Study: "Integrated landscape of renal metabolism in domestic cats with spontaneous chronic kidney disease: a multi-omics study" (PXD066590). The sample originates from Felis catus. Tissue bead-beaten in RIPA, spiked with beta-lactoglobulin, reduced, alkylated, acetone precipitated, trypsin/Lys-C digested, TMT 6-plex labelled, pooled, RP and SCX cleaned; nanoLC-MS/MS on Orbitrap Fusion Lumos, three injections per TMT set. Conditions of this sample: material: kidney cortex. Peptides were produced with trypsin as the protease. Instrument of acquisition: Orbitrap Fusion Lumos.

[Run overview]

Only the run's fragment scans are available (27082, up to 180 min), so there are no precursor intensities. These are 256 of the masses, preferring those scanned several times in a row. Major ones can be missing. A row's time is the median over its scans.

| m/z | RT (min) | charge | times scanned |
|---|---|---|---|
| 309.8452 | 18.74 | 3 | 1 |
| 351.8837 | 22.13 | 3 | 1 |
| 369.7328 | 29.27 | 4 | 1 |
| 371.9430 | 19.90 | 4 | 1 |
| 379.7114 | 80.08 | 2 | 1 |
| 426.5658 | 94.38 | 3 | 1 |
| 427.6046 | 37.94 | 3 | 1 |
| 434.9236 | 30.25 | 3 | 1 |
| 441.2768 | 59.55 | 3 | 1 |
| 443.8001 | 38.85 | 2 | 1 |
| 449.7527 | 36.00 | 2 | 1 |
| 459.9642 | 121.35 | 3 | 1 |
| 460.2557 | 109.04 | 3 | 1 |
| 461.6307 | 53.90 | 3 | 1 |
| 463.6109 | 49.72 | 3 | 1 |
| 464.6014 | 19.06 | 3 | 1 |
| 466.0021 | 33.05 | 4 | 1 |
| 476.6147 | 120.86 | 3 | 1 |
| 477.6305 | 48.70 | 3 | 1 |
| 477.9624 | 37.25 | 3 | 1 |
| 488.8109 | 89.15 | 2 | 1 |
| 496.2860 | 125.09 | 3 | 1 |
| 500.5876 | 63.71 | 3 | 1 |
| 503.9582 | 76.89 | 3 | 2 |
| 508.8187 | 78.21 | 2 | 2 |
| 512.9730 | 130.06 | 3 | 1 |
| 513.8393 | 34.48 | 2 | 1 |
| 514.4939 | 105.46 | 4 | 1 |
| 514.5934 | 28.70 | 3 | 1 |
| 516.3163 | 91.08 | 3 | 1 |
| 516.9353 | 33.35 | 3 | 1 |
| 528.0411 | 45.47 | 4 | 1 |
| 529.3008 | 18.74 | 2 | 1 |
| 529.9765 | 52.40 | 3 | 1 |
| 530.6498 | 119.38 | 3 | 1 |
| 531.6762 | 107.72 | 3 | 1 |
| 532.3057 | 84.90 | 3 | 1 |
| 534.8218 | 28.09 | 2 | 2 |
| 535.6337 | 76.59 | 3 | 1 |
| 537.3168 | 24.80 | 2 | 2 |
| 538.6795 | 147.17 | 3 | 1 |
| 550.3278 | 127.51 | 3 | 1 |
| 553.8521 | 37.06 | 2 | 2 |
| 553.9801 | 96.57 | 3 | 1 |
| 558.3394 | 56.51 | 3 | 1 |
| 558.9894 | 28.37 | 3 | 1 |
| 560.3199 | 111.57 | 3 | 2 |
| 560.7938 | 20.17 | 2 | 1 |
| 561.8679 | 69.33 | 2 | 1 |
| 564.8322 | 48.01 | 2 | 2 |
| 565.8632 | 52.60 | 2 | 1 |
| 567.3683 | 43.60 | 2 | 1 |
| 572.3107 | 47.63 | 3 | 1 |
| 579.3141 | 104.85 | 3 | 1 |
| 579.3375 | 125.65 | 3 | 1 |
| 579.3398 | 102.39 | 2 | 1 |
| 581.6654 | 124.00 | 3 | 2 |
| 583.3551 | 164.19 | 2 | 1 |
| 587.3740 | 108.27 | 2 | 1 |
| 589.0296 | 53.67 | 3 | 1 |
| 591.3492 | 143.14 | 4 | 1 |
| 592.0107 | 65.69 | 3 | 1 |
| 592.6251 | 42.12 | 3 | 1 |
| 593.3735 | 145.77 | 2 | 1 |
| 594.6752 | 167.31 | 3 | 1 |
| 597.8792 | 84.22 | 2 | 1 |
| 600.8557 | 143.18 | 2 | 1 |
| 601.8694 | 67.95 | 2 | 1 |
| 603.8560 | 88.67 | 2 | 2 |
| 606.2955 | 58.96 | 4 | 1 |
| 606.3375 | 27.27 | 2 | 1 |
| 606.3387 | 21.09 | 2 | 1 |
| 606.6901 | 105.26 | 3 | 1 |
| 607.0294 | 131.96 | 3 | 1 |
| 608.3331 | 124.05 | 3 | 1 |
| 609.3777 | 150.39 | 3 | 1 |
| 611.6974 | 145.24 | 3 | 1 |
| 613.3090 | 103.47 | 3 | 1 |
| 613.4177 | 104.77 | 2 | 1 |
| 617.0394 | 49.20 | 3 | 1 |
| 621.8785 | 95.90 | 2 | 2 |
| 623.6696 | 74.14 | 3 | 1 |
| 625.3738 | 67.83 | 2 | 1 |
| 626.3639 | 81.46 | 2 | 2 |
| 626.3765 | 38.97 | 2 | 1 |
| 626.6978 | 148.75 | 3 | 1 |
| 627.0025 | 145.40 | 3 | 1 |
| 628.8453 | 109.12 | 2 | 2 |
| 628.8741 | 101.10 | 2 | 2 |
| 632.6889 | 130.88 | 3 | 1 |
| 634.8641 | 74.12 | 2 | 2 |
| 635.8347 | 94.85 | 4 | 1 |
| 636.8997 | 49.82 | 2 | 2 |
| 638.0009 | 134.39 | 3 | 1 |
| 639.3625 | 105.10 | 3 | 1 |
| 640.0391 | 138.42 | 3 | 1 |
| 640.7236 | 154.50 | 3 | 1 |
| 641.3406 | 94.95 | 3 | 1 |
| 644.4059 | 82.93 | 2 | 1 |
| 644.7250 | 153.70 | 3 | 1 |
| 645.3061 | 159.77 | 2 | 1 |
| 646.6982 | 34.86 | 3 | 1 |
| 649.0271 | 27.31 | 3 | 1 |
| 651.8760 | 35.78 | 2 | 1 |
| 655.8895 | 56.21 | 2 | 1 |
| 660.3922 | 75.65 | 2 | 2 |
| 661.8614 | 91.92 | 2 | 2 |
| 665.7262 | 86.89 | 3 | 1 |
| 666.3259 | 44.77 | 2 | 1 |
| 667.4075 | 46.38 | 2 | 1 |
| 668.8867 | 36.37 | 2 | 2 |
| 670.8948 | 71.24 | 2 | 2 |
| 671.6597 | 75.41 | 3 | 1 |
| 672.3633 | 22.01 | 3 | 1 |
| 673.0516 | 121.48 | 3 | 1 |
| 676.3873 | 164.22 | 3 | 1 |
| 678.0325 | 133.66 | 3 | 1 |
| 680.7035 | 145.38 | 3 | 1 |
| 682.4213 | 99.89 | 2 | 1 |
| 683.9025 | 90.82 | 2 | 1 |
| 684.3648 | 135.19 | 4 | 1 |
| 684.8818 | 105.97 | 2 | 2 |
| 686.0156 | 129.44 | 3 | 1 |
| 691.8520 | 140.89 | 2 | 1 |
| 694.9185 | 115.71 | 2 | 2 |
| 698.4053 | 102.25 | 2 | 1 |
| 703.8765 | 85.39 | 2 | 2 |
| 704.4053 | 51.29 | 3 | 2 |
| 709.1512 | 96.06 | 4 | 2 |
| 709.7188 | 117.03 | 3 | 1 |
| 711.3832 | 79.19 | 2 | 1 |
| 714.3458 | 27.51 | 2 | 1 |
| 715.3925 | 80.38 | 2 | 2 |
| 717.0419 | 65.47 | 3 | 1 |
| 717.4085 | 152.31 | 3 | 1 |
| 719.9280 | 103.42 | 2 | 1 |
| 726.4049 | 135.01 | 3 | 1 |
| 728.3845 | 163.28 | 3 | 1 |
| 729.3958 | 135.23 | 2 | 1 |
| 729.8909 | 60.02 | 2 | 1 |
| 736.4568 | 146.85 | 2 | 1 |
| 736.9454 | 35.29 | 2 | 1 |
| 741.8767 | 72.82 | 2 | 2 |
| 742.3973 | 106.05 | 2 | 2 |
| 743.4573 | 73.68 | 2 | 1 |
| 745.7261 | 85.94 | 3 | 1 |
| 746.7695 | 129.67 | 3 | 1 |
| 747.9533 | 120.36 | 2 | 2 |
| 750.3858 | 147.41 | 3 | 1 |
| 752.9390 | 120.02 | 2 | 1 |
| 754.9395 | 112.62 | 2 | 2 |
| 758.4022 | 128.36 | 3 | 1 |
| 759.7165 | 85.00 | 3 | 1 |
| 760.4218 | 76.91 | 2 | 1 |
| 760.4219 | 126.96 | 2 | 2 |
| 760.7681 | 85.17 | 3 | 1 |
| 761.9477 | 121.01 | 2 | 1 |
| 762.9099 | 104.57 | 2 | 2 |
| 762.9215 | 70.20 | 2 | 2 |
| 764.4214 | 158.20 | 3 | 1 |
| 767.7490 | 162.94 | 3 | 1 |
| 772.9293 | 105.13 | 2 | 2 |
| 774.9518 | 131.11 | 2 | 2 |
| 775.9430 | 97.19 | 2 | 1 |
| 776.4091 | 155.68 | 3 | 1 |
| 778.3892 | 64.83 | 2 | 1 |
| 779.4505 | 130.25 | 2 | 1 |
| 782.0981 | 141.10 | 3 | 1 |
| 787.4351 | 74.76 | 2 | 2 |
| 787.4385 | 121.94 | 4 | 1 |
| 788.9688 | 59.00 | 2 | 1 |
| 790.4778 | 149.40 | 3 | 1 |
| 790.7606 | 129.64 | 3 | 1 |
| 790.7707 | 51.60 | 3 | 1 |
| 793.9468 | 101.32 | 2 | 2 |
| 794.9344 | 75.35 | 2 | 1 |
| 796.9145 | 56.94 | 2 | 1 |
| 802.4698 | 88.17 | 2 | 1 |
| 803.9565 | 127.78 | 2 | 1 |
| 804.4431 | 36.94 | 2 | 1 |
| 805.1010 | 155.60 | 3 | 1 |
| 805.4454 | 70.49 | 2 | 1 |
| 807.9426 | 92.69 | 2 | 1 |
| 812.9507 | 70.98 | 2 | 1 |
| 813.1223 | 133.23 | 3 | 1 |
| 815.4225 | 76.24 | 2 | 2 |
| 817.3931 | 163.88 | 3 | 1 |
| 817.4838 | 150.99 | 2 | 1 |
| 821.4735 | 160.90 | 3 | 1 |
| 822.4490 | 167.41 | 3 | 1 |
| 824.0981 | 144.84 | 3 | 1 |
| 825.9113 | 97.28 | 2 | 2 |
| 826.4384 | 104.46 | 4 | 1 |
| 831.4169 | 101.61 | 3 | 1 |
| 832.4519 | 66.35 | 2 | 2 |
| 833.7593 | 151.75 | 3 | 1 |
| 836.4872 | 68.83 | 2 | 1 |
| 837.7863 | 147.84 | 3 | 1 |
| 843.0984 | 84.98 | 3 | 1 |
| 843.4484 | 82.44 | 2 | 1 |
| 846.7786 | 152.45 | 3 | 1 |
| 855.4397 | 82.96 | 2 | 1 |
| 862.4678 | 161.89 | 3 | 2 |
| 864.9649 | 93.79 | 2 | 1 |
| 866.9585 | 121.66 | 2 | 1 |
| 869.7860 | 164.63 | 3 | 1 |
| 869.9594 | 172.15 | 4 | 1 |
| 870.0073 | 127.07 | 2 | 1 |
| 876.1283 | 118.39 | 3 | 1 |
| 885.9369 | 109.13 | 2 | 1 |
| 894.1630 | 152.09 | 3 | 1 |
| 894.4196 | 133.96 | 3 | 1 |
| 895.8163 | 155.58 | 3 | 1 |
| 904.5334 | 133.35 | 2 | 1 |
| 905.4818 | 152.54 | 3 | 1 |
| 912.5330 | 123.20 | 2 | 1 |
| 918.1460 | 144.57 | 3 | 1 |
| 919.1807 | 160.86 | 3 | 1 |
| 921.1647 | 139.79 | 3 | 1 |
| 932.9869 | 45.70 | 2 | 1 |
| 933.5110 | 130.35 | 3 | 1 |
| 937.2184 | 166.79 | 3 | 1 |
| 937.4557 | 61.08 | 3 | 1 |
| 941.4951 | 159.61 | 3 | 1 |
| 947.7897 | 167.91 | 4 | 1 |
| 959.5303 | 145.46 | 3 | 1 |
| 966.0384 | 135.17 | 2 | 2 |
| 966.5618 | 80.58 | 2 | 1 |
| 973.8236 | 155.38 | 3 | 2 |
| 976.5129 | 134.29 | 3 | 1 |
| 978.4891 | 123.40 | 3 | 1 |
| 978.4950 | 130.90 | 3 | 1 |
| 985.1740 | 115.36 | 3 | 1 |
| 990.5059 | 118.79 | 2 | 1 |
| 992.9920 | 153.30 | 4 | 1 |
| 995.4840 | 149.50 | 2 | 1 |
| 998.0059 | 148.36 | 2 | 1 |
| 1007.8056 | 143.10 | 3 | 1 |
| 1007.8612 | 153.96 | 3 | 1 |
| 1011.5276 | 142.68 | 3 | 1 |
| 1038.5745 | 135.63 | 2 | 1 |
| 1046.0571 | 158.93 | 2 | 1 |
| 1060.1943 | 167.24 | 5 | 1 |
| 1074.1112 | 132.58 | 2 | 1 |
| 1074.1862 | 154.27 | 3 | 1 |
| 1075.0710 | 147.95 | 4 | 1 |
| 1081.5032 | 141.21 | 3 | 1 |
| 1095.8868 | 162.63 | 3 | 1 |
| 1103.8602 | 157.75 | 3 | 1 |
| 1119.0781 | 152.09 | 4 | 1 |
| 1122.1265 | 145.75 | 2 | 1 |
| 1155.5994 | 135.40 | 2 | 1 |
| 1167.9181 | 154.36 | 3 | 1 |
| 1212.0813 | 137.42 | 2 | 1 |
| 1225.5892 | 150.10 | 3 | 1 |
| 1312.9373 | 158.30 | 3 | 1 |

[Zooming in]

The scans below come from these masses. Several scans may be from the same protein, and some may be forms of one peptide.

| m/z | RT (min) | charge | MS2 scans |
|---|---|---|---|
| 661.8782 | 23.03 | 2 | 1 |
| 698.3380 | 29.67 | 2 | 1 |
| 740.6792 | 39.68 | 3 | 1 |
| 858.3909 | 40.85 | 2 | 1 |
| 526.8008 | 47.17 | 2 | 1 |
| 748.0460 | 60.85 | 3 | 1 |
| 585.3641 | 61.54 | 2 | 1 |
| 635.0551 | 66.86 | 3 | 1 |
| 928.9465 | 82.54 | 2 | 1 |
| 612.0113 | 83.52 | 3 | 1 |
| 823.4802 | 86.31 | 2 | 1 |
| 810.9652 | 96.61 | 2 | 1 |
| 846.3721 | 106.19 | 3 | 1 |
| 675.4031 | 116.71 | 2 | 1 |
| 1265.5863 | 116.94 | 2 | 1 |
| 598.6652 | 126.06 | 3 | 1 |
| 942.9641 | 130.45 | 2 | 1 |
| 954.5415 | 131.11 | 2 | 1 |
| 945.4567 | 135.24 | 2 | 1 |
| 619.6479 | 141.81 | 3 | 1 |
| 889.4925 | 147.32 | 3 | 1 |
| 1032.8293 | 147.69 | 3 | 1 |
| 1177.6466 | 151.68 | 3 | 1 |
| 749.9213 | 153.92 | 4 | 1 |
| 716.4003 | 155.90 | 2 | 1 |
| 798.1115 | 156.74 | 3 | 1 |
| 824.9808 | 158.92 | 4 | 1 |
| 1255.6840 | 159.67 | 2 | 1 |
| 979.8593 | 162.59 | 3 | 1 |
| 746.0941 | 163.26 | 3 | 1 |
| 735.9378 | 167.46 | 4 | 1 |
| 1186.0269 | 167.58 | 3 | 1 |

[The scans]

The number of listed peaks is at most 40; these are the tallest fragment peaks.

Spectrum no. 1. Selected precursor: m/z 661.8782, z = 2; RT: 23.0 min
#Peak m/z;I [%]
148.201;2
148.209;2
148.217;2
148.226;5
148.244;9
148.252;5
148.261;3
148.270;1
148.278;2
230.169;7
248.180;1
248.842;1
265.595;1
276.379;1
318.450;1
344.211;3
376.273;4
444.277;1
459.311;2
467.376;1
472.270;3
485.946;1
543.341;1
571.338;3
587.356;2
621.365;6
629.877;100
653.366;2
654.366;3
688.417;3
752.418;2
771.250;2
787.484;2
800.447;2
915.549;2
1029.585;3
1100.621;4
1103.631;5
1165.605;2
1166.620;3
Best hit: (tmt)-NQVTQM(ox)K(tmt)
Posterior probability: 90%
From: C-1-tetrahydrofolate synthase, cytoplasmic (MTHFD1, A0ABI8A560)
Ions assigned: 376.273 (y1) | 752.418 (y4) | 344.211 (b1) | 472.270 (b2) | 571.338 (b3) | 800.447 (b5) | 459.311 (y2-CH4SO) | 688.417 (y4-CH4SO) | 787.484 (y5-CH4SO) | 915.549 (y6-CH4SO) | 654.366 (b4-H2O) | 444.277 (a2) | 543.341 (a3) | 629.877 (parent-CH4SO^2) | 653.366 (parent-NH3^2) | 230.169 (intact tag)

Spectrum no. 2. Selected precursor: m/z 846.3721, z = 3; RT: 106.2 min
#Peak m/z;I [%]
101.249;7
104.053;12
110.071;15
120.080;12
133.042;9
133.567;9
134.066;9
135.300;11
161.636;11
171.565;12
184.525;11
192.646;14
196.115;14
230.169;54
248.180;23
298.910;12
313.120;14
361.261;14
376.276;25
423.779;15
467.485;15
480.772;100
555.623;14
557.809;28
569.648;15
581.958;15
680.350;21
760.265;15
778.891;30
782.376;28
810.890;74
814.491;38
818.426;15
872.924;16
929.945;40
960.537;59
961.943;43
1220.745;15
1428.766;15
Best hit: (tmt)-EEK(tmt)DPGMGGM(ox)GGMGGGMGGGM(ox)F
Posterior probability: 70%
Other candidates: (tmt)-EEK(tmt)DPGMGGM(ox)GGMGGGM(ox)GGGMF (prob. 10%); (tmt)-EEK(tmt)DPGM(ox)GGMGGMGGGMGGGM(ox)F (prob. 5%)
From: 60 kDa heat shock protein, mitochondrial (A0ABI7YC12)
Ions assigned for the first candidate: 313.120 (y2) | 960.537 (b4) | 480.772 (b4^2) | 557.809 (b6^2) | 680.350 (b9^2) | 782.376 (b11^2) | 810.890 (b12^2) | 961.943 (b16^2) | 104.053 (immonium M) | 120.080 (immonium F) | 230.169 (intact tag)

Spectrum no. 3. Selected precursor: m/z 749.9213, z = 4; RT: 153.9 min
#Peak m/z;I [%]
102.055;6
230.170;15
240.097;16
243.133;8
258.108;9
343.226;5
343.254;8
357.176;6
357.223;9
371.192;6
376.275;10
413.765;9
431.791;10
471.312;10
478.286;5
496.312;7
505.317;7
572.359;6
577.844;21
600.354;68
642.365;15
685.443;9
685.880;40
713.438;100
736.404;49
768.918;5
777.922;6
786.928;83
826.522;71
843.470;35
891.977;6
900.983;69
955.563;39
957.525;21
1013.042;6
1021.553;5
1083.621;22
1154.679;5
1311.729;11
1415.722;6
Best hit: (tmt)-IQEIIEQLDITTSEYEK(tmt)EK(tmt)
Posterior probability: 99%
From: 60 kDa heat shock protein, mitochondrial (A0ABI7YC12)
Ions assigned: 376.275 (y1) | 505.317 (y2) | 431.791 (y3^2) | 496.312 (y4^2) | 1154.679 (y5) | 577.844 (y5^2) | 642.365 (y6^2) | 685.880 (y7^2) | 736.404 (y8^2) | 786.928 (y9^2) | 843.470 (y10^2) | 900.983 (y11^2) | 957.525 (y12^2) | 1021.553 (y13^2) | 343.254 (b1) | 471.312 (b2) | 600.354 (b3) | 713.438 (b4) | 826.522 (b5) | 955.563 (b6) | 1083.621 (b7) | 1311.729 (b9) | 777.922 (y9-H2O^2) | 891.977 (y11-H2O^2) | 1013.042 (y13-NH3^2) | 572.359 (a3) | 685.443 (a4) | 240.097 (internal-QE-H2O) | 243.133 (internal-EI) | 258.108 (internal-QE) | 357.176 (internal-QLD) | 371.192 (internal-QEI) | 102.055 (immonium E) | 230.170 (intact tag)

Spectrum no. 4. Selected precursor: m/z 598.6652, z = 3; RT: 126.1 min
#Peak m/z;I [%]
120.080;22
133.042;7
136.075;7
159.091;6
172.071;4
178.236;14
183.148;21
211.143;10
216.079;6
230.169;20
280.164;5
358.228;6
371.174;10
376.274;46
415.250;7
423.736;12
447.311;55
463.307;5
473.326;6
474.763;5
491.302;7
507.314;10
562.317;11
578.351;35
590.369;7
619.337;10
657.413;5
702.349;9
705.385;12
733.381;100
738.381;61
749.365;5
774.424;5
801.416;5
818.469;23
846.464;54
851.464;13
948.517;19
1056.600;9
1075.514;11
Best hit: (tmt)-QGFGNLPIC(cam)MAK(tmt)
Posterior probability: 99%
From: C-1-tetrahydrofolate synthase, cytoplasmic (MTHFD1, A0ABI8A560)
Ions assigned: 376.274 (y1) | 447.311 (y2) | 578.351 (y3) | 738.381 (y4) | 851.464 (y5) | 948.517 (y6) | 474.763 (y6^2) | 358.228 (b1) | 415.250 (b2) | 562.317 (b3) | 619.337 (b4) | 733.381 (b5) | 846.464 (b6) | 1056.600 (b8) | 705.385 (a5) | 818.469 (a6) | 172.071 (internal-GN) | 183.148 (internal-LP-CO) | 211.143 (internal-LP) | 371.174 (internal-PIC(cam)) | 120.080 (immonium F) | 133.042 (immonium C(cam)) | 230.169 (intact tag)

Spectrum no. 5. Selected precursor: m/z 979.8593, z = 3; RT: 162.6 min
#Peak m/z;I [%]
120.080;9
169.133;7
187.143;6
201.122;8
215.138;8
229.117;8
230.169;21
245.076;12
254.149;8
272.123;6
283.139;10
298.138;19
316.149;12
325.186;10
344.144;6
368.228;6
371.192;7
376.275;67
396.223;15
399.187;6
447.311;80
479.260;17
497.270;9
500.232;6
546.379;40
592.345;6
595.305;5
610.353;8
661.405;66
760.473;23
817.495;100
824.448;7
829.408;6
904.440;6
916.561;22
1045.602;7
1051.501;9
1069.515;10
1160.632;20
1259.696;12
Best hit: LDSLTTSFGFPVGAATLVDEVGVDVAK(tmt)
Posterior probability: 99%
From: enoyl-CoA hydratase (HADHA, A0ABI7XMS2)
Ions assigned: 376.275 (y1) | 447.311 (y2) | 546.379 (y3) | 661.405 (y4) | 760.473 (y5) | 817.495 (y6) | 916.561 (y7) | 1045.602 (y8) | 1160.632 (y9) | 1259.696 (y10) | 229.117 (b2) | 316.149 (b3) | 1069.515 (b10) | 298.138 (b3-H2O) | 904.440 (b9-H2O) | 1051.501 (b10-H2O) | 201.122 (a2) | 187.143 (internal-LT-CO) | 215.138 (internal-LT) | 245.076 (internal-DE) | 254.149 (internal-PVG) | 272.123 (internal-GVD) | 325.186 (internal-PVGA) | 344.144 (internal-VDE) | 371.192 (internal-VGVD) | 396.223 (internal-PVGAA) | 497.270 (internal-PVGAAT) | 120.080 (immonium F) | 230.169 (intact tag)

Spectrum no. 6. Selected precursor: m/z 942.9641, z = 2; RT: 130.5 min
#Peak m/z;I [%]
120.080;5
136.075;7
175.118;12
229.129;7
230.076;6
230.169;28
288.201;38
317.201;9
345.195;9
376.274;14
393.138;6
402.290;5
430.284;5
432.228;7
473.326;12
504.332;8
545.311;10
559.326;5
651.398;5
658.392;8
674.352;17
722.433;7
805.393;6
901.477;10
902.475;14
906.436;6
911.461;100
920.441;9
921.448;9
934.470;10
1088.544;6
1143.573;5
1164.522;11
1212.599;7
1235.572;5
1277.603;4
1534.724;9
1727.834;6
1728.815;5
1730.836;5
Best hit: (tmt)-DSLLQDGEFTM(ox)DLR
Posterior probability: 99%
From: Profilin (PFN1, A0ABI7ZTY4)
Ions assigned: 175.118 (y1) | 288.201 (y2) | 345.195 (b1) | 432.228 (b2) | 545.311 (b3) | 658.392 (b4) | 901.477 (b6) | 920.441 (y8-CH4SO) | 317.201 (a1) | 120.080 (immonium F) | 230.169 (intact tag) | 921.448 (y8-CH4SO isotope)

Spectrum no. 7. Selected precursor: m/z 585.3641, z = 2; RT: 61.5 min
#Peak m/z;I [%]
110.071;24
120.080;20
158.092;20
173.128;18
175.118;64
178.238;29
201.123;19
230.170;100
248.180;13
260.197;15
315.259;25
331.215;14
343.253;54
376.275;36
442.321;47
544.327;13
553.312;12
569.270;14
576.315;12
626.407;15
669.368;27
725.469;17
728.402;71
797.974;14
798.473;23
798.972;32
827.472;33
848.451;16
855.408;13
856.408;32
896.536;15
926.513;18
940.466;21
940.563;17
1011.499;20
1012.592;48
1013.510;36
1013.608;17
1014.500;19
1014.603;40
Best hit: (tmt)-LVPSVNGVR
Posterior probability: 99%
From: C-1-tetrahydrofolate synthase, cytoplasmic (MTHFD1, A0ABI8A560)
Ions assigned: 175.118 (y1) | 728.402 (y7) | 827.472 (y8) | 343.253 (b1) | 442.321 (b2) | 626.407 (b4) | 725.469 (b5) | 896.536 (b7) | 158.092 (y1-NH3) | 315.259 (a1) | 230.170 (intact tag)

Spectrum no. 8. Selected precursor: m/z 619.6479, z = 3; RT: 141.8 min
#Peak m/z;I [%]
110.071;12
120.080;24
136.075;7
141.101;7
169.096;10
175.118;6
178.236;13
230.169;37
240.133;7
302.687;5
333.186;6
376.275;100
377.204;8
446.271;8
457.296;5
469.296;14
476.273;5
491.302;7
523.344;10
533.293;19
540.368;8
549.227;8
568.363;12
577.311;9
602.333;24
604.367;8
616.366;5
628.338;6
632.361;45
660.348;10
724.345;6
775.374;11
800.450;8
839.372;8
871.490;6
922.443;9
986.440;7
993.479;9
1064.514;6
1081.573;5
Best hit: (tmt)-M(ox)VGVPAAFDM(ox)MLTGR
Posterior probability: 90%
Other candidates: (tmt)-M(ox)VGVPAAFDMM(ox)LTGR (prob. 5%)
From: enoyl-CoA hydratase (HADHA, A0ABI7XMS2)
Ions assigned for the first candidate: 175.118 (y1) | 333.186 (y3) | 446.271 (y4) | 577.311 (y5) | 724.345 (y6) | 839.372 (y7) | 986.440 (y8) | 377.204 (b1) | 476.273 (b2) | 533.293 (b3) | 632.361 (b4) | 800.450 (b6) | 871.490 (b7) | 660.348 (y6-CH4SO) | 775.374 (y7-CH4SO) | 922.443 (y8-CH4SO) | 993.479 (y9-CH4SO) | 1064.514 (y10-CH4SO) | 469.296 (b3-CH4SO) | 568.363 (b4-CH4SO) | 604.367 (a4) | 240.133 (internal-PAA) | 120.080 (immonium F) | 230.169 (intact tag)

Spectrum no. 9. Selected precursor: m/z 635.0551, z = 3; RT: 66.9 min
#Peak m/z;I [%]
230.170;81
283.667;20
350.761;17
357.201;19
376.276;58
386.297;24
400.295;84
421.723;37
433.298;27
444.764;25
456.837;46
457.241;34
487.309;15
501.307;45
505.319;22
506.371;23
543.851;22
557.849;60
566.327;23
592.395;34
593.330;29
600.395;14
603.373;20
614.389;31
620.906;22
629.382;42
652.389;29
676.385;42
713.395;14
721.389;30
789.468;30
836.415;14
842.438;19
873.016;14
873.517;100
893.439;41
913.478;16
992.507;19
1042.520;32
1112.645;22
Best hit: (tmt)-GDK(tmt)ELLIGNEK(tmt)
Posterior probability: 99%
From: Fibrinogen alpha chain (FGA, A0ABI7Z0H7)
Ions assigned: 376.276 (y1) | 505.319 (y2) | 676.385 (y4) | 789.468 (y5) | 444.764 (b4^2) | 501.307 (b5^2) | 557.849 (b6^2) | 614.389 (b7^2) | 487.309 (y2-H2O) | 629.382 (parent-NH3^3) | 600.395 (internal-K(tmt)EL) | 230.170 (intact tag)

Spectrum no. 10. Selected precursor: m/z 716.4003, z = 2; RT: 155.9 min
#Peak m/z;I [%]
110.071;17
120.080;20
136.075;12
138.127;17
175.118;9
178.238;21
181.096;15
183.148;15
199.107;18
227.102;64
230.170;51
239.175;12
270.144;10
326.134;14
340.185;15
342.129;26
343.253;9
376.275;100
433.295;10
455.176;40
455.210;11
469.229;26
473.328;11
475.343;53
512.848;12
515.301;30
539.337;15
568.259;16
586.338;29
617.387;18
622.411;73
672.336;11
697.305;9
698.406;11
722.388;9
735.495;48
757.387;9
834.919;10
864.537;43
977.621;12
Best hit: (ac)-ADPEIELFVK(tmt)
Posterior probability: 99%
From: CLIC N-terminal domain-containing protein (CLIC2, A0ABI7VSX9)
Ions assigned: 376.275 (y1) | 475.343 (y2) | 622.411 (y3) | 735.495 (y4) | 864.537 (y5) | 977.621 (y6) | 326.134 (b3) | 455.176 (b4) | 568.259 (b5) | 697.305 (b6) | 199.107 (internal-PE-CO) | 227.102 (internal-PE) | 340.185 (internal-PEI) | 342.129 (internal-DPE) | 455.210 (internal-DPEI) | 469.229 (internal-PEIE) | 120.080 (immonium F) | 230.170 (intact tag)

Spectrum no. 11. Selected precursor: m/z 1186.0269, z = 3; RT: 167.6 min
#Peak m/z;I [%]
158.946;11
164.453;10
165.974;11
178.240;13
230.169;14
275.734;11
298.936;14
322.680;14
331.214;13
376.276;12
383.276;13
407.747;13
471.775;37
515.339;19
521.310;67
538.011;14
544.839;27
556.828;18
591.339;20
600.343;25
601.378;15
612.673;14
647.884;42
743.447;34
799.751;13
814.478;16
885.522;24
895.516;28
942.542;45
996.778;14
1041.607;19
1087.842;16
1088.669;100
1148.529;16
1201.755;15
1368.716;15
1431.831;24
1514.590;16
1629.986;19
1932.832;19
Best hit: (tmt)-TALLDAAGVASLLTTAEVVVTEIPK(tmt)EEK(tmt)
Posterior probability: 90%
From: 60 kDa heat shock protein, mitochondrial (A0ABI7YC12)
Ions assigned: 376.276 (y1) | 1088.669 (y5) | 544.839 (y5^2) | 1201.755 (y6) | 601.378 (y6^2) | 1431.831 (y8) | 1629.986 (y10) | 331.214 (b1) | 515.339 (b3) | 743.447 (b5) | 814.478 (b6) | 885.522 (b7) | 942.542 (b8) | 1041.607 (b9) | 230.169 (intact tag)

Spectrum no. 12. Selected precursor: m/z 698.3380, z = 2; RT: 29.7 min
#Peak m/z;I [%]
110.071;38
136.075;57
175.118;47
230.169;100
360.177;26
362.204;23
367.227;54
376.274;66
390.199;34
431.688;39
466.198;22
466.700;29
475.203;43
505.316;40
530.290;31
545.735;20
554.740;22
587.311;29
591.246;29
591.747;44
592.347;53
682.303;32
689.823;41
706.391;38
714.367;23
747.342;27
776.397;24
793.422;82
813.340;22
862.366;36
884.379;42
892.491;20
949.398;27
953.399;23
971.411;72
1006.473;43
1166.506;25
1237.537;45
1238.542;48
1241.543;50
Best hit: (tmt)-C(cam)YEMASHLR
Posterior probability: 99%
From: Profilin (PFN1, A0ABI7ZTY4)
Ions assigned: 175.118 (y1) | 714.367 (y6) | 1006.473 (y8) | 390.199 (b1) | 682.303 (b3) | 813.340 (b4) | 884.379 (b5) | 971.411 (b6) | 554.740 (b7^2) | 953.399 (b6-H2O) | 545.735 (b7-H2O^2) | 362.204 (a1) | 689.823 (parent-NH3^2) | 110.071 (immonium H) | 136.075 (immonium Y) | 230.169 (intact tag)

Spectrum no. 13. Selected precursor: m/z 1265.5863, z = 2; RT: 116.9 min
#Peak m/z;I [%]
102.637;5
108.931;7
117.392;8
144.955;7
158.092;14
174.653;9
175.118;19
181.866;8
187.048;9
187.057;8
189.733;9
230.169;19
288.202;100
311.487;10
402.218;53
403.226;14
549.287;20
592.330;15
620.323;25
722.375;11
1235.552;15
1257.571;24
Best hit: (tmt)-GDFATGNNNDNTFSQVSEDLR
Posterior probability: 90%
From: Fibrinogen alpha chain (FGA, A0ABI7Z0H7)
Ions assigned: 175.118 (y1) | 288.202 (y2) | 403.226 (y3) | 402.218 (b2) | 549.287 (b3) | 620.323 (b4) | 1235.552 (b10) | 158.092 (y1-NH3) | 592.330 (a4) | 230.169 (intact tag)

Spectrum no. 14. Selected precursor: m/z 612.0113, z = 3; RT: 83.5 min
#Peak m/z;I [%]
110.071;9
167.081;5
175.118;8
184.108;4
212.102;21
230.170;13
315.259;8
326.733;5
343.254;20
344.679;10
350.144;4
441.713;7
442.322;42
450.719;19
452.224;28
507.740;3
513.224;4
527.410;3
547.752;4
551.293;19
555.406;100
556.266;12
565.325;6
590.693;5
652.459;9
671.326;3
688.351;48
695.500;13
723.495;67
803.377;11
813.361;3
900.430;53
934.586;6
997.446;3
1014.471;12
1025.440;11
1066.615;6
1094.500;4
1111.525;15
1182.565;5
Best hit: (tmt)-IVLPAPNPDHVGGYR
Posterior probability: 99%
From: EF-hand domain-containing protein (SLC25A13, A0ABI7WB65)
Ions assigned: 175.118 (y1) | 452.224 (y4) | 551.293 (y5) | 688.351 (y6) | 344.679 (y6^2) | 803.377 (y7) | 900.430 (y8) | 450.719 (y8^2) | 1014.471 (y9) | 507.740 (y9^2) | 1111.525 (y10) | 556.266 (y10^2) | 1182.565 (y11) | 343.254 (b1) | 442.322 (b2) | 555.406 (b3) | 652.459 (b4) | 723.495 (b5) | 934.586 (b7) | 671.326 (y6-NH3) | 441.713 (y8-H2O^2) | 997.446 (y9-NH3) | 1094.500 (y10-NH3) | 547.752 (y10-NH3^2) | 315.259 (a1) | 527.410 (a3) | 695.500 (a5) | 184.108 (internal-PN-CO) | 212.102 (internal-PN) | 350.144 (internal-PDH) | 110.071 (immonium H) | 230.170 (intact tag)

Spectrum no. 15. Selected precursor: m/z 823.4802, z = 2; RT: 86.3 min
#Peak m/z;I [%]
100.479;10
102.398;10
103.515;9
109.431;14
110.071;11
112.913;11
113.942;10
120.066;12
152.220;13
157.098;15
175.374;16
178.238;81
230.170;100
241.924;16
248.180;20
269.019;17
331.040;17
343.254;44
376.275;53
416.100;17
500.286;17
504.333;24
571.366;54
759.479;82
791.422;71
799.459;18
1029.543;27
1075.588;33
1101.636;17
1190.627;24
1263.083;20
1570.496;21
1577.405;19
Best hit: (tmt)-LLDGGNTEIQK(tmt)
Posterior probability: 99%
From: Inositol 1,4,5-trisphosphate receptor (ITPR3, A0ABI7YNJ1)
Ions assigned: 376.275 (y1) | 504.333 (y2) | 1075.588 (y8) | 1190.627 (y9) | 343.254 (b1) | 571.366 (b3) | 799.459 (b6) | 1029.543 (b8) | 230.170 (intact tag)

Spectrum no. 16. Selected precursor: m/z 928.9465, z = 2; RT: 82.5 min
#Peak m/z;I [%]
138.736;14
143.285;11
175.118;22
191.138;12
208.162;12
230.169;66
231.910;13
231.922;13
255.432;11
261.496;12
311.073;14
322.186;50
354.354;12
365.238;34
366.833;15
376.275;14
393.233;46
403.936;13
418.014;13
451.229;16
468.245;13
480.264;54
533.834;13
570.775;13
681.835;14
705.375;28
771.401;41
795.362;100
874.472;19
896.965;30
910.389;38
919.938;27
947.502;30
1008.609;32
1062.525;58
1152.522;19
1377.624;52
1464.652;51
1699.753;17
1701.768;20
Best hit: (tmt)-YSPQLEDAGSEEFR
Posterior probability: 99%
From: Heparan sulfate proteoglycan 2 (HSPG2, A0ABI8AJX6)
Ions assigned: 175.118 (y1) | 322.186 (y2) | 451.229 (y3) | 795.362 (y7) | 910.389 (y8) | 1152.522 (y10) | 1377.624 (y12) | 1464.652 (y13) | 393.233 (b1) | 480.264 (b2) | 705.375 (b4) | 947.502 (b6) | 1062.525 (b7) | 365.238 (a1) | 919.938 (parent-H2O^2) | 468.245 (internal-PQLE) | 230.169 (intact tag)

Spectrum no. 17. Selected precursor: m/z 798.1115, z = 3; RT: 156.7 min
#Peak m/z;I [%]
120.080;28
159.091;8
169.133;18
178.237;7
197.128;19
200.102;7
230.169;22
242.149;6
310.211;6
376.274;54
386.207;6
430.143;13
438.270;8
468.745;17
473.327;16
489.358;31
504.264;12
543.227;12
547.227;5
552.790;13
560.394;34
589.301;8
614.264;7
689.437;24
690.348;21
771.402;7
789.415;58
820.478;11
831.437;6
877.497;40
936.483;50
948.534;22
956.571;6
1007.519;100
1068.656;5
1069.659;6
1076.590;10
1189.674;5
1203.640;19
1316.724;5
Best hit: (tmt)-ETETVFAPVIQAGMEALK(tmt)
Posterior probability: 99%
From: SEC24 homolog C, COPII coat complex component (SEC24C, A0ABI7ZV11)
Ions assigned: 376.274 (y1) | 489.358 (y2) | 560.394 (y3) | 689.437 (y4) | 820.478 (y5) | 877.497 (y6) | 948.534 (y7) | 1076.590 (y8) | 1189.674 (y9) | 589.301 (b3) | 690.348 (b4) | 789.415 (b5) | 936.483 (b6) | 1007.519 (b7) | 1203.640 (b9) | 1316.724 (b10) | 771.402 (b5-H2O) | 169.133 (internal-PV-CO) | 197.128 (internal-PV) | 200.102 (internal-QA) | 242.149 (internal-IQ) | 310.211 (internal-PVI) | 438.270 (internal-PVIQ) | 120.080 (immonium F) | 230.169 (intact tag)

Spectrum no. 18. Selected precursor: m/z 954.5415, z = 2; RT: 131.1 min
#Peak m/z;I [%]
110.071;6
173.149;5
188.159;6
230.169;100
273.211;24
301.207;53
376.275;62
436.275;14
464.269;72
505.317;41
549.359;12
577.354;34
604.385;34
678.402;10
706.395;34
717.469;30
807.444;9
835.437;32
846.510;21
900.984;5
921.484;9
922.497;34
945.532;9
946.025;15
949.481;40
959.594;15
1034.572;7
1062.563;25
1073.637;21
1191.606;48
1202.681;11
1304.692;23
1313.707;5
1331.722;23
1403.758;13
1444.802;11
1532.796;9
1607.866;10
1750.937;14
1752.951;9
Best hit: (tmt)-AYIEENLELVEK(tmt)
Posterior probability: 99%
From: C-1-tetrahydrofolate synthase, cytoplasmic (MTHFD1, A0ABI8A560)
Ions assigned: 376.275 (y1) | 505.317 (y2) | 604.385 (y3) | 717.469 (y4) | 846.510 (y5) | 959.594 (y6) | 1073.637 (y7) | 1202.681 (y8) | 1331.722 (y9) | 1444.802 (y10) | 1607.866 (y11) | 301.207 (b1) | 464.269 (b2) | 577.354 (b3) | 706.395 (b4) | 835.437 (b5) | 949.481 (b6) | 1062.563 (b7) | 1191.606 (b8) | 1304.692 (b9) | 1403.758 (b10) | 1532.796 (b11) | 1313.707 (y9-H2O) | 273.211 (a1) | 436.275 (a2) | 549.359 (a3) | 678.402 (a4) | 807.444 (a5) | 921.484 (a6) | 1034.572 (a7) | 945.532 (parent-H2O^2) | 946.025 (parent-NH3^2) | 230.169 (intact tag)

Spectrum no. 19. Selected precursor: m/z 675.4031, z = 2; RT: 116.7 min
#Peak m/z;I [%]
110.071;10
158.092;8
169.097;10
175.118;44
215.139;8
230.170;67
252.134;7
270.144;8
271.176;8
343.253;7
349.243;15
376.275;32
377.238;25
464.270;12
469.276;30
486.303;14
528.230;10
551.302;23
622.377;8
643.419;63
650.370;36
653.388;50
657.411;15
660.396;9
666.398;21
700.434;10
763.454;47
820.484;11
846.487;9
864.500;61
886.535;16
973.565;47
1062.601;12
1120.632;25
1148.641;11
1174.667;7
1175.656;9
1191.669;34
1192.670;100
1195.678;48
Best hit: (tmt)-FSSVLTPTLR
Posterior probability: 99%
From: Fibrinogen alpha chain (FGA, A0ABI7Z0H7)
Ions assigned: 175.118 (y1) | 486.303 (y4) | 700.434 (y6) | 886.535 (y8) | 973.565 (y9) | 377.238 (b1) | 464.270 (b2) | 551.302 (b3) | 650.370 (b4) | 763.454 (b5) | 864.500 (b6) | 1062.601 (b8) | 158.092 (y1-NH3) | 271.176 (y2-NH3) | 469.276 (y4-NH3) | 846.487 (b6-H2O) | 349.243 (a1) | 622.377 (a4) | 666.398 (parent-H2O^2) | 215.139 (internal-LT) | 230.170 (intact tag)

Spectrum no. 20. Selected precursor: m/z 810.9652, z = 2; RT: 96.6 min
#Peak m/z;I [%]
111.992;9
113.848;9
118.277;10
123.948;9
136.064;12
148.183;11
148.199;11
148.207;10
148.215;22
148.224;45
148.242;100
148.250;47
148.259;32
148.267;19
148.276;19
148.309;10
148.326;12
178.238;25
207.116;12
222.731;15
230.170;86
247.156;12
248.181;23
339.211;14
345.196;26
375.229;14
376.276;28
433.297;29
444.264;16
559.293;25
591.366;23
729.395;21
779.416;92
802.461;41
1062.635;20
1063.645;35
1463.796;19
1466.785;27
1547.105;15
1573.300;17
Best hit: (tmt)-DVDGLTSISAGK(tmt)
Posterior probability: 99%
From: C-1-tetrahydrofolate synthase, cytoplasmic (MTHFD1, A0ABI8A560)
Ions assigned: 376.276 (y1) | 433.297 (y2) | 591.366 (y4) | 1062.635 (y9) | 345.196 (b1) | 444.264 (b2) | 559.293 (b3) | 729.395 (b5) | 230.170 (intact tag)

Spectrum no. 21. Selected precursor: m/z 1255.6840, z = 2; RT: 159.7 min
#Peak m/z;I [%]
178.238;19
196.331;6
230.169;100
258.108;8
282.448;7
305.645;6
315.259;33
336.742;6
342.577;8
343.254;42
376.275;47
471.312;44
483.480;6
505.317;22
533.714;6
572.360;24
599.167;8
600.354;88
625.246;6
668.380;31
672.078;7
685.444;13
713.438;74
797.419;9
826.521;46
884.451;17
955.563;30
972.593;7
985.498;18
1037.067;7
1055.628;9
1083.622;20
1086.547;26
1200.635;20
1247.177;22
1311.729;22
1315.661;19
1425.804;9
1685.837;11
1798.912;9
Compared with scan 3, the neutral mass is about 486.30 Da lighter. The peaks in common include scan 3's b3, b4, b5, b6, b7, b9, y1 and y2. Shifted by that mass: that scan's y5 to 668.380 (y3 here).
Best hit: (tmt)-IQEIIEQLDITTSEYEK(tmt)
Posterior probability: 99%
From: 60 kDa heat shock protein, mitochondrial (A0ABI7YC12)
Ions assigned: 376.275 (y1) | 505.317 (y2) | 668.380 (y3) | 797.419 (y4) | 884.451 (y5) | 985.498 (y6) | 1086.547 (y7) | 343.254 (b1) | 471.312 (b2) | 600.354 (b3) | 713.438 (b4) | 826.521 (b5) | 955.563 (b6) | 1083.622 (b7) | 1311.729 (b9) | 315.259 (a1) | 572.360 (a3) | 685.444 (a4) | 1055.628 (a7) | 1247.177 (parent-NH3^2) | 258.108 (internal-QE) | 230.169 (intact tag)

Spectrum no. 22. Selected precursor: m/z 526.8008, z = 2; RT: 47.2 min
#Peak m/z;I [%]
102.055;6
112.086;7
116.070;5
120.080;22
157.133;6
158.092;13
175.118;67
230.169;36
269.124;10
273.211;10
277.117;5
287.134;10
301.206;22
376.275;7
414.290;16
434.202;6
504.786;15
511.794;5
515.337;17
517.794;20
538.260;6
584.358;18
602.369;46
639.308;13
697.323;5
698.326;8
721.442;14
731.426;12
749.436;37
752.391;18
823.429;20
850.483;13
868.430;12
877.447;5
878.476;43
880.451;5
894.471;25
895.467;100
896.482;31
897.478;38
Best hit: (tmt)-ALTSFER
Posterior probability: 99%
From: enoyl-CoA hydratase (HADHA, A0ABI7XMS2)
Ions assigned: 175.118 (y1) | 538.260 (y4) | 639.308 (y5) | 752.391 (y6) | 301.206 (b1) | 414.290 (b2) | 515.337 (b3) | 602.369 (b4) | 749.436 (b5) | 878.476 (b6) | 158.092 (y1-NH3) | 287.134 (y2-NH3) | 434.202 (y3-NH3) | 584.358 (b4-H2O) | 731.426 (b5-H2O) | 273.211 (a1) | 721.442 (a5) | 850.483 (a6) | 517.794 (parent-H2O^2) | 277.117 (internal-FE) | 102.055 (immonium E) | 112.086 (immonium R-NH3) | 120.080 (immonium F) | 230.169 (intact tag)

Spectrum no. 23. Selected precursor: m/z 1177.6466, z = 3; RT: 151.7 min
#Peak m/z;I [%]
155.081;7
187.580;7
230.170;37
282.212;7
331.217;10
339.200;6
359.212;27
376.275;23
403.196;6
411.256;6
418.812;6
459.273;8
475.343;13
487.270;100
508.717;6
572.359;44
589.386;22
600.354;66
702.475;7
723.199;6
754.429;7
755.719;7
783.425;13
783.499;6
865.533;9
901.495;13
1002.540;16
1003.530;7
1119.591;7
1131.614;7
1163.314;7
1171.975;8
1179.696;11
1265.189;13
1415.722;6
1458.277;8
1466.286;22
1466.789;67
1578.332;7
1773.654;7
Best hit: (tmt)-EQIPGFTPGLAILQVGDRDDSNLYINVK(tmt)
Posterior probability: 99%
From: C-1-tetrahydrofolate synthase, cytoplasmic (MTHFD1, A0ABI8A560)
Ions assigned: 376.275 (y1) | 475.343 (y2) | 589.386 (y3) | 702.475 (y4) | 865.533 (y5) | 1179.696 (y8) | 783.425 (y11^2) | 1131.614 (y18^2) | 1265.189 (y21^2) | 1466.286 (y25^2) | 359.212 (b1) | 487.270 (b2) | 600.354 (b3) | 754.429 (b5) | 901.495 (b6) | 1002.540 (b7) | 1578.332 (b27^2) | 331.217 (a1) | 459.273 (a2) | 572.359 (a3) | 1171.975 (parent-NH3^3) | 155.081 (internal-PG) | 339.200 (internal-QIP) | 403.196 (internal-PGFT) | 230.170 (intact tag) | 1466.789 (y25^2 isotope)

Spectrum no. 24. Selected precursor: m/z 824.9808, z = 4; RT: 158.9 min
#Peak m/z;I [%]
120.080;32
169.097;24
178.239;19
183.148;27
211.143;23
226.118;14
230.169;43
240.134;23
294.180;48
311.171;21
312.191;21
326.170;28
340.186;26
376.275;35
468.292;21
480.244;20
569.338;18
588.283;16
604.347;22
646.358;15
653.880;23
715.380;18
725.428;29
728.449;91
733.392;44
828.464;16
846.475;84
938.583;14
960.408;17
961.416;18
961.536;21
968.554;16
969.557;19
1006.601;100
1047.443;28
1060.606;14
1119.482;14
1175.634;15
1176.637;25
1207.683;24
Best hit: (tmt)-VVGGSVPLEASVLVTIEPAGSVPALGVTPPVR
Posterior probability: 60%
From: Heparan sulfate proteoglycan 2 (HSPG2, A0ABI8AJX6), if the peptide is right
Ions assigned: 468.292 (y4) | 569.338 (y5) | 725.428 (y7) | 1006.601 (y10) | 728.449 (b6) | 938.583 (b8) | 1207.683 (b11-H2O) | 226.118 (internal-PAG) | 294.180 (internal-PPV) | 340.186 (internal-PLE) | 230.169 (intact tag)

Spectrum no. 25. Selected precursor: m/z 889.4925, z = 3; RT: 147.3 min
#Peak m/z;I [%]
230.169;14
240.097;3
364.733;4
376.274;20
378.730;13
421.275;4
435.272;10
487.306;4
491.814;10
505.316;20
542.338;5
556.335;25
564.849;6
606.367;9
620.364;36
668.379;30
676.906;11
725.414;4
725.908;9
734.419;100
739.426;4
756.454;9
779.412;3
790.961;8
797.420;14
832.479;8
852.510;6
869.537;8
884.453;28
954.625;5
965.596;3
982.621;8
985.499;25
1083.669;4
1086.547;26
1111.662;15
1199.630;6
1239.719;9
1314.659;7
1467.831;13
Against scan 21, the neutral mass is about 156.10 Da heavier. Shared peaks include that scan's y1, y2, y3, y4, y5, y6 and y7. Shifted by that mass: that scan's b3 to 756.454 (b4 here), b4 to 869.537 (b5 here), b5 to 982.621 (b6 here), b6 to 1111.662 (b7 here), b7 to 1239.719 (b8 here).
Best hit: (tmt)-RIQEIIEQLDITTSEYEK(tmt)
Posterior probability: 99%
From: 60 kDa heat shock protein, mitochondrial (A0ABI7YC12)
Ions assigned: 376.274 (y1) | 505.316 (y2) | 668.379 (y3) | 797.420 (y4) | 884.453 (y5) | 985.499 (y6) | 1086.547 (y7) | 1199.630 (y8) | 1314.659 (y9) | 756.454 (b4) | 378.730 (b4^2) | 869.537 (b5) | 435.272 (b5^2) | 982.621 (b6) | 491.814 (b6^2) | 1111.662 (b7) | 556.335 (b7^2) | 1239.719 (b8) | 620.364 (b8^2) | 676.906 (b9^2) | 1467.831 (b10) | 734.419 (b10^2) | 790.961 (b11^2) | 487.306 (y2-H2O) | 779.412 (y4-H2O) | 739.426 (b4-NH3) | 852.510 (b5-NH3) | 965.596 (b6-NH3) | 725.414 (b10-H2O^2) | 725.908 (b10-NH3^2) | 832.479 (b12-H2O^2) | 954.625 (a6) | 1083.669 (a7) | 230.169 (intact tag)

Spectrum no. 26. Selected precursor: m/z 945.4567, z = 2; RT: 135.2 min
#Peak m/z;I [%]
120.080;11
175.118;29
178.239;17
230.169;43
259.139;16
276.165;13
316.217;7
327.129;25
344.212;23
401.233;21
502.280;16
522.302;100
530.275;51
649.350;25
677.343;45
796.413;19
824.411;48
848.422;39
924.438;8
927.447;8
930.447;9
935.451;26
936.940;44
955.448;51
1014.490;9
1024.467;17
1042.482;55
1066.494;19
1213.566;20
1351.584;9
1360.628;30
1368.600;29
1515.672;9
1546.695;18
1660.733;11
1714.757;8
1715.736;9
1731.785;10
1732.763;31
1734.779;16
Best hit: (tmt)-NGEFFMSPNDFVTR
Posterior probability: 99%
From: EF-hand domain-containing protein (SLC25A13, A0ABI7WB65)
Ions assigned: 175.118 (y1) | 276.165 (y2) | 522.302 (y4) | 848.422 (y7) | 935.451 (y8) | 1066.494 (y9) | 1213.566 (y10) | 1360.628 (y11) | 1546.695 (y13) | 344.212 (b1) | 401.233 (b2) | 530.275 (b3) | 677.343 (b4) | 824.411 (b5) | 955.448 (b6) | 1042.482 (b7) | 1368.600 (b10) | 1515.672 (b11) | 259.139 (y2-NH3) | 1024.467 (b7-H2O) | 1351.584 (b10-NH3) | 316.217 (a1) | 502.280 (a3) | 649.350 (a4) | 796.413 (a5) | 1014.490 (a7) | 936.940 (parent-NH3^2) | 327.129 (internal-PND) | 120.080 (immonium F) | 230.169 (intact tag)

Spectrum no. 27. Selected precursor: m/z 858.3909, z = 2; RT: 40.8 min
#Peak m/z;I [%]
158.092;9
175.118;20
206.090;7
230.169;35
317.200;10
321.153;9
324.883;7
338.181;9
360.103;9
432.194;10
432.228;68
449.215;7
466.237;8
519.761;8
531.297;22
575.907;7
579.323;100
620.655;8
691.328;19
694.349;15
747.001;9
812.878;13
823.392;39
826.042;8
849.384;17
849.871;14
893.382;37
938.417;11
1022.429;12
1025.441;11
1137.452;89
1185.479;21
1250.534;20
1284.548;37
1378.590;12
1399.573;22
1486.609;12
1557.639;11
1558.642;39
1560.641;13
Best hit: (tmt)-SDVC(cam)SDEDLQYR
Posterior probability: 99%
From: enoyl-CoA hydratase (HADHA, A0ABI7XMS2)
Ions assigned: 175.118 (y1) | 338.181 (y2) | 466.237 (y3) | 579.323 (y4) | 694.349 (y5) | 823.392 (y6) | 938.417 (y7) | 1025.441 (y8) | 1185.479 (y9) | 1284.548 (y10) | 1399.573 (y11) | 317.200 (b1) | 432.228 (b2) | 531.297 (b3) | 691.328 (b4) | 893.382 (b6) | 1022.429 (b7) | 1137.452 (b8) | 1250.534 (b9) | 1378.590 (b10) | 158.092 (y1-NH3) | 321.153 (y2-NH3) | 449.215 (y3-NH3) | 849.384 (parent-H2O^2) | 849.871 (parent-NH3^2) | 360.103 (internal-DED) | 230.169 (intact tag)

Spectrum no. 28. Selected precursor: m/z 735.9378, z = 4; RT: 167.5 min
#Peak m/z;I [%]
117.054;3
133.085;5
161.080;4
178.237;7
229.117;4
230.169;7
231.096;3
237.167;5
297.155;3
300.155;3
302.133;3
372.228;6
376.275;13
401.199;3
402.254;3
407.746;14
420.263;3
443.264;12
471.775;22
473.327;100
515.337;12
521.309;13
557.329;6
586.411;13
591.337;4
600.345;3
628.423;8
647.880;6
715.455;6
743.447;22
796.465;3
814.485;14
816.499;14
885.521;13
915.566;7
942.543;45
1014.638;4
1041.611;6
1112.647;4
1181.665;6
Against scan 11, the neutral mass is about 615.34 Da lighter. The peaks in common include scan 11's b3, b5, b6, b7, b8, b9 and y1. Moved by the same mass, divided by the ion's charge: scan 11's y5 to 473.327 (y2 here), y5^2 to 237.167 (y2^2 here), y6 to 586.411 (y3 here), y8 to 816.499 (y5 here), y10 to 1014.638 (y7 here).
Best hit: (tmt)-TALLDAAGVASLLTTAEVVVTEIPK(tmt)
Posterior probability: 99%
From: 60 kDa heat shock protein, mitochondrial (A0ABI7YC12)
Ions assigned: 376.275 (y1) | 473.327 (y2) | 237.167 (y2^2) | 586.411 (y3) | 715.455 (y4) | 816.499 (y5) | 915.566 (y6) | 1014.638 (y7) | 402.254 (b2) | 515.337 (b3) | 628.423 (b4) | 743.447 (b5) | 814.485 (b6) | 885.521 (b7) | 942.543 (b8) | 1041.611 (b9) | 1112.647 (b10) | 1181.665 (b11-H2O) | 229.117 (internal-LD) | 231.096 (internal-TE) | 300.155 (internal-LDA) | 302.133 (internal-TAE) | 401.199 (internal-TAEV) | 230.169 (intact tag)

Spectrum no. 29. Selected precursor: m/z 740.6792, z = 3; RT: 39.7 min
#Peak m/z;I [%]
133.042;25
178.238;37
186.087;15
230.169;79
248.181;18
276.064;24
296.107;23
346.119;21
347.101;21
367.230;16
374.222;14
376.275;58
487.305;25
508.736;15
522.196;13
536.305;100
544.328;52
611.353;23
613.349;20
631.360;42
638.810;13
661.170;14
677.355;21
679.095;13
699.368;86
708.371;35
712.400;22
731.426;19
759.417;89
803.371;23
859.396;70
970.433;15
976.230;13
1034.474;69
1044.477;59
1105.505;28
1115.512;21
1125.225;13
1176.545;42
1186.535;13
Best hit: (tmt)-GSIGSQC(cam)DAAGQC(cam)YC(cam)K(tmt)
Posterior probability: 99%
From: Heparan sulfate proteoglycan 2 (HSPG2, A0ABI8AJX6)
Ions assigned: 376.275 (y1) | 536.305 (y2) | 699.368 (y3) | 859.396 (y4) | 1044.477 (y6) | 1115.512 (y7) | 374.222 (b2) | 487.305 (b3) | 544.328 (b4) | 631.360 (b5) | 759.417 (b6) | 1034.474 (b8) | 1105.505 (b9) | 1176.545 (b10) | 970.433 (y5-NH3) | 613.349 (b5-H2O) | 731.426 (a6) | 186.087 (internal-GQ) | 276.064 (internal-C(cam)D) | 346.119 (internal-GQC(cam)) | 347.101 (internal-C(cam)DA) | 133.042 (immonium C(cam)) | 230.169 (intact tag)

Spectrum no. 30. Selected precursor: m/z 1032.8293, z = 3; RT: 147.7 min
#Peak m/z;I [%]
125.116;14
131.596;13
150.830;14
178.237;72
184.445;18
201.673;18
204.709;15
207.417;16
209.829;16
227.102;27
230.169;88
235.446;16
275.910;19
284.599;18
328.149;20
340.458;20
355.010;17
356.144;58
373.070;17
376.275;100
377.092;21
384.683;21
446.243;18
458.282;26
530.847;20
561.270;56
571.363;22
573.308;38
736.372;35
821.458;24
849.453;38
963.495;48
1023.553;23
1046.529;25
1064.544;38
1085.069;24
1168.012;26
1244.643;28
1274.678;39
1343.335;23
Best hit: (tmt)-LDDYLNTPLPEEIDANTC(cam)GDEDK(tmt) via the M+1 peak
Posterior probability: 85%
From: Chloride intracellular channel protein (CLIC5, A0ABI7Z8C3)
Ions assigned: 376.275 (y1) | 458.282 (b2) | 573.308 (b3) | 736.372 (b4) | 849.453 (b5) | 963.495 (b6) | 1064.544 (b7) | 1274.678 (b9) | 1046.529 (b7-H2O) | 821.458 (a5) | 356.144 (internal-PEE) | 230.169 (intact tag)

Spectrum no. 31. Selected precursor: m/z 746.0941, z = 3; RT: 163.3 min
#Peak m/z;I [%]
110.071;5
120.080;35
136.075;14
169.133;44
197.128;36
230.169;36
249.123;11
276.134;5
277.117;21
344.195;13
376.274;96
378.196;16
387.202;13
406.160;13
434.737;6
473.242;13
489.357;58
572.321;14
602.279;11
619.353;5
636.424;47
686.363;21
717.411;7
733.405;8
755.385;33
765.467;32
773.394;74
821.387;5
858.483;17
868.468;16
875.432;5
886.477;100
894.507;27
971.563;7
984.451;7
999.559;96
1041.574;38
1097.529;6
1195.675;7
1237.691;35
Best hit: (tmt)-ENVNSLLPVFEEFLK(tmt)
Posterior probability: 99%
From: TOG domain-containing protein (GCN1, A0ABI7ZU50)
Ions assigned: 376.274 (y1) | 489.357 (y2) | 636.424 (y3) | 765.467 (y4) | 894.507 (y5) | 1041.574 (y6) | 1237.691 (y8) | 619.353 (y8^2) | 572.321 (b3) | 686.363 (b4) | 773.394 (b5) | 886.477 (b6) | 999.559 (b7) | 1195.675 (b9) | 755.385 (b5-H2O) | 868.468 (b6-H2O) | 858.483 (a6) | 971.563 (a7) | 169.133 (internal-PV-CO) | 197.128 (internal-PV) | 249.123 (internal-FE-CO) | 277.117 (internal-FE) | 344.195 (internal-PVF) | 406.160 (internal-FEE) | 602.279 (internal-PVFEE) | 120.080 (immonium F) | 230.169 (intact tag)

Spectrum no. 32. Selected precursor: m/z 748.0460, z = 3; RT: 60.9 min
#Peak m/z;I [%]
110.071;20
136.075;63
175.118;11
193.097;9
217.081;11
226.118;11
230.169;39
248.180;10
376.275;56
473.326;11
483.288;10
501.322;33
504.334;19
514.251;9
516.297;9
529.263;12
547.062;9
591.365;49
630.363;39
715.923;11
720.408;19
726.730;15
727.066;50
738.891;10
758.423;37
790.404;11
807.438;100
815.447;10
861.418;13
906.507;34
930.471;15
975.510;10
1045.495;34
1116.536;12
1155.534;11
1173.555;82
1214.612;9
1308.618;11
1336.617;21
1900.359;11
Best hit: (tmt)-TGIEQGN(deam)DAGYVSESQK(tmt)
Posterior probability: 99%
From: enoyl-CoA hydratase (HADHA, A0ABI7XMS2)
Ions assigned: 376.275 (y1) | 504.334 (y2) | 591.365 (y3) | 720.408 (y4) | 807.438 (y5) | 906.507 (y6) | 501.322 (b3) | 630.363 (b4) | 758.423 (b5) | 815.447 (b6) | 930.471 (b7) | 1045.495 (b8) | 1116.536 (b9) | 1173.555 (b10) | 1336.617 (b11) | 473.326 (a3) | 1308.618 (a11) | 217.081 (internal-SE) | 136.075 (immonium Y) | 230.169 (intact tag)

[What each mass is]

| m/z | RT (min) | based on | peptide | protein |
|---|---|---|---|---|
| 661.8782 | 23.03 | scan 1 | (tmt)-NQVTQM(ox)K(tmt) | MTHFD1 |
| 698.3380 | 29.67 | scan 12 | (tmt)-C(cam)YEMASHLR | PFN1 |
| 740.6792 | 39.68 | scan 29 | (tmt)-GSIGSQC(cam)DAAGQC(cam)YC(cam)K(tmt) | HSPG2 |
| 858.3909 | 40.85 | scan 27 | (tmt)-SDVC(cam)SDEDLQYR | HADHA |
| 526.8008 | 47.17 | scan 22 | (tmt)-ALTSFER | HADHA |
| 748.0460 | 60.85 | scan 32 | (tmt)-TGIEQGN(deam)DAGYVSESQK(tmt) | HADHA |
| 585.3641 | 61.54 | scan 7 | (tmt)-LVPSVNGVR | MTHFD1 |
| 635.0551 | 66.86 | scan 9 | (tmt)-GDK(tmt)ELLIGNEK(tmt) | FGA |
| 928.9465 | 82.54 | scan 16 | (tmt)-YSPQLEDAGSEEFR | HSPG2 |
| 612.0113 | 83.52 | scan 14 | (tmt)-IVLPAPNPDHVGGYR | SLC25A13 |
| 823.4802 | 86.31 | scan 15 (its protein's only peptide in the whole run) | (tmt)-LLDGGNTEIQK(tmt) | ITPR3 (rests on one peptide) |
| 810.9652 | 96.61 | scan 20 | (tmt)-DVDGLTSISAGK(tmt) | MTHFD1 |
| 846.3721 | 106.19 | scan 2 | (tmt)-EEK(tmt)DPGMGGM(ox)GGMGGGMGGGM(ox)F (site uncertain) | 60 kDa heat shock protein, mitochondrial (A0ABI7YC12) |
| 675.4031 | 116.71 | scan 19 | (tmt)-FSSVLTPTLR | FGA |
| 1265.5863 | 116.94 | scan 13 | (tmt)-GDFATGNNNDNTFSQVSEDLR | FGA |
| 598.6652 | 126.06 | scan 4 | (tmt)-QGFGNLPIC(cam)MAK(tmt) | MTHFD1 |
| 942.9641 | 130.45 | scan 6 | (tmt)-DSLLQDGEFTM(ox)DLR | PFN1 |
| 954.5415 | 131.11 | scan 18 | (tmt)-AYIEENLELVEK(tmt) | MTHFD1 |
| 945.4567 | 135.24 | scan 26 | (tmt)-NGEFFMSPNDFVTR | SLC25A13 |
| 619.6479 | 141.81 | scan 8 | (tmt)-M(ox)VGVPAAFDM(ox)MLTGR (site uncertain) | HADHA |
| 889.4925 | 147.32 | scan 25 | (tmt)-RIQEIIEQLDITTSEYEK(tmt) | 60 kDa heat shock protein, mitochondrial (A0ABI7YC12) |
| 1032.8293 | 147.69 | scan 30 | (tmt)-LDDYLNTPLPEEIDANTC(cam)GDEDK(tmt) via the M+1 peak | CLIC5 |
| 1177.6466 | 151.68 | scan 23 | (tmt)-EQIPGFTPGLAILQVGDRDDSNLYINVK(tmt) | MTHFD1 |
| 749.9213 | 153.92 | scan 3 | (tmt)-IQEIIEQLDITTSEYEK(tmt)EK(tmt) | 60 kDa heat shock protein, mitochondrial (A0ABI7YC12) |
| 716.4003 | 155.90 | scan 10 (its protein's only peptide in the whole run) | (ac)-ADPEIELFVK(tmt) | CLIC2 (rests on one peptide) |
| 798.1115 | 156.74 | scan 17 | (tmt)-ETETVFAPVIQAGMEALK(tmt) | SEC24C |
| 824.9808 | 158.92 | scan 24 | (tmt)-VVGGSVPLEASVLVTIEPAGSVPALGVTPPVR (uncertain) | HSPG2, if the peptide is right |
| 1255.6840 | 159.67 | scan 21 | (tmt)-IQEIIEQLDITTSEYEK(tmt) | 60 kDa heat shock protein, mitochondrial (A0ABI7YC12) |
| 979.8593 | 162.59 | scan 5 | LDSLTTSFGFPVGAATLVDEVGVDVAK(tmt) | HADHA |
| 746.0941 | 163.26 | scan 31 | (tmt)-ENVNSLLPVFEEFLK(tmt) | GCN1 |
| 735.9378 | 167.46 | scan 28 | (tmt)-TALLDAAGVASLLTTAEVVVTEIPK(tmt) | 60 kDa heat shock protein, mitochondrial (A0ABI7YC12) |
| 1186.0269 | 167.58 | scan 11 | (tmt)-TALLDAAGVASLLTTAEVVVTEIPK(tmt)EEK(tmt) | 60 kDa heat shock protein, mitochondrial (A0ABI7YC12) |

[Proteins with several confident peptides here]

- Scans 1, 4, 7, 18, 20 and 23: 6 peptides of C-1-tetrahydrofolate synthase, cytoplasmic (MTHFD1, A0ABI8A560). These scans cover residues 22-56, 123-134, 479-487, 722-733 and 855-866 of its 935 residues.
- Scans 2, 3, 11, 21, 25 and 28: 6 peptides of 60 kDa heat shock protein, mitochondrial (A0ABI7YC12). These scans cover residues 360-379 and 517-563 of its 563 residues.
- Scans 5, 8, 22, 27 and 32: 5 peptides of enoyl-CoA hydratase (HADHA, A0ABI7XMS2). These scans cover residues 191-205, 310-326, 416-422, 571-597 and 665-676 of its 791 residues.
- Scans 6 and 12: 2 peptides of Profilin (PFN1, A0ABI7ZTY4). These scans cover residues 117-130 and 169-177 of its 181 residues.
- Scans 9, 13 and 19: 3 peptides of Fibrinogen alpha chain (FGA, A0ABI7Z0H7). These scans cover residues 115-135, 482-492 and 568-577 of its 901 residues.
- Scans 14 and 26: 2 peptides of EF-hand domain-containing protein (SLC25A13, A0ABI7WB65). These scans cover residues 46-59 and 643-657 of its 691 residues.
- Scans 16 and 29: 2 peptides of Heparan sulfate proteoglycan 2 (HSPG2, A0ABI8AJX6). These scans cover residues 96-109 and 1298-1313 of its 4418 residues. Scan 24 may belong here too.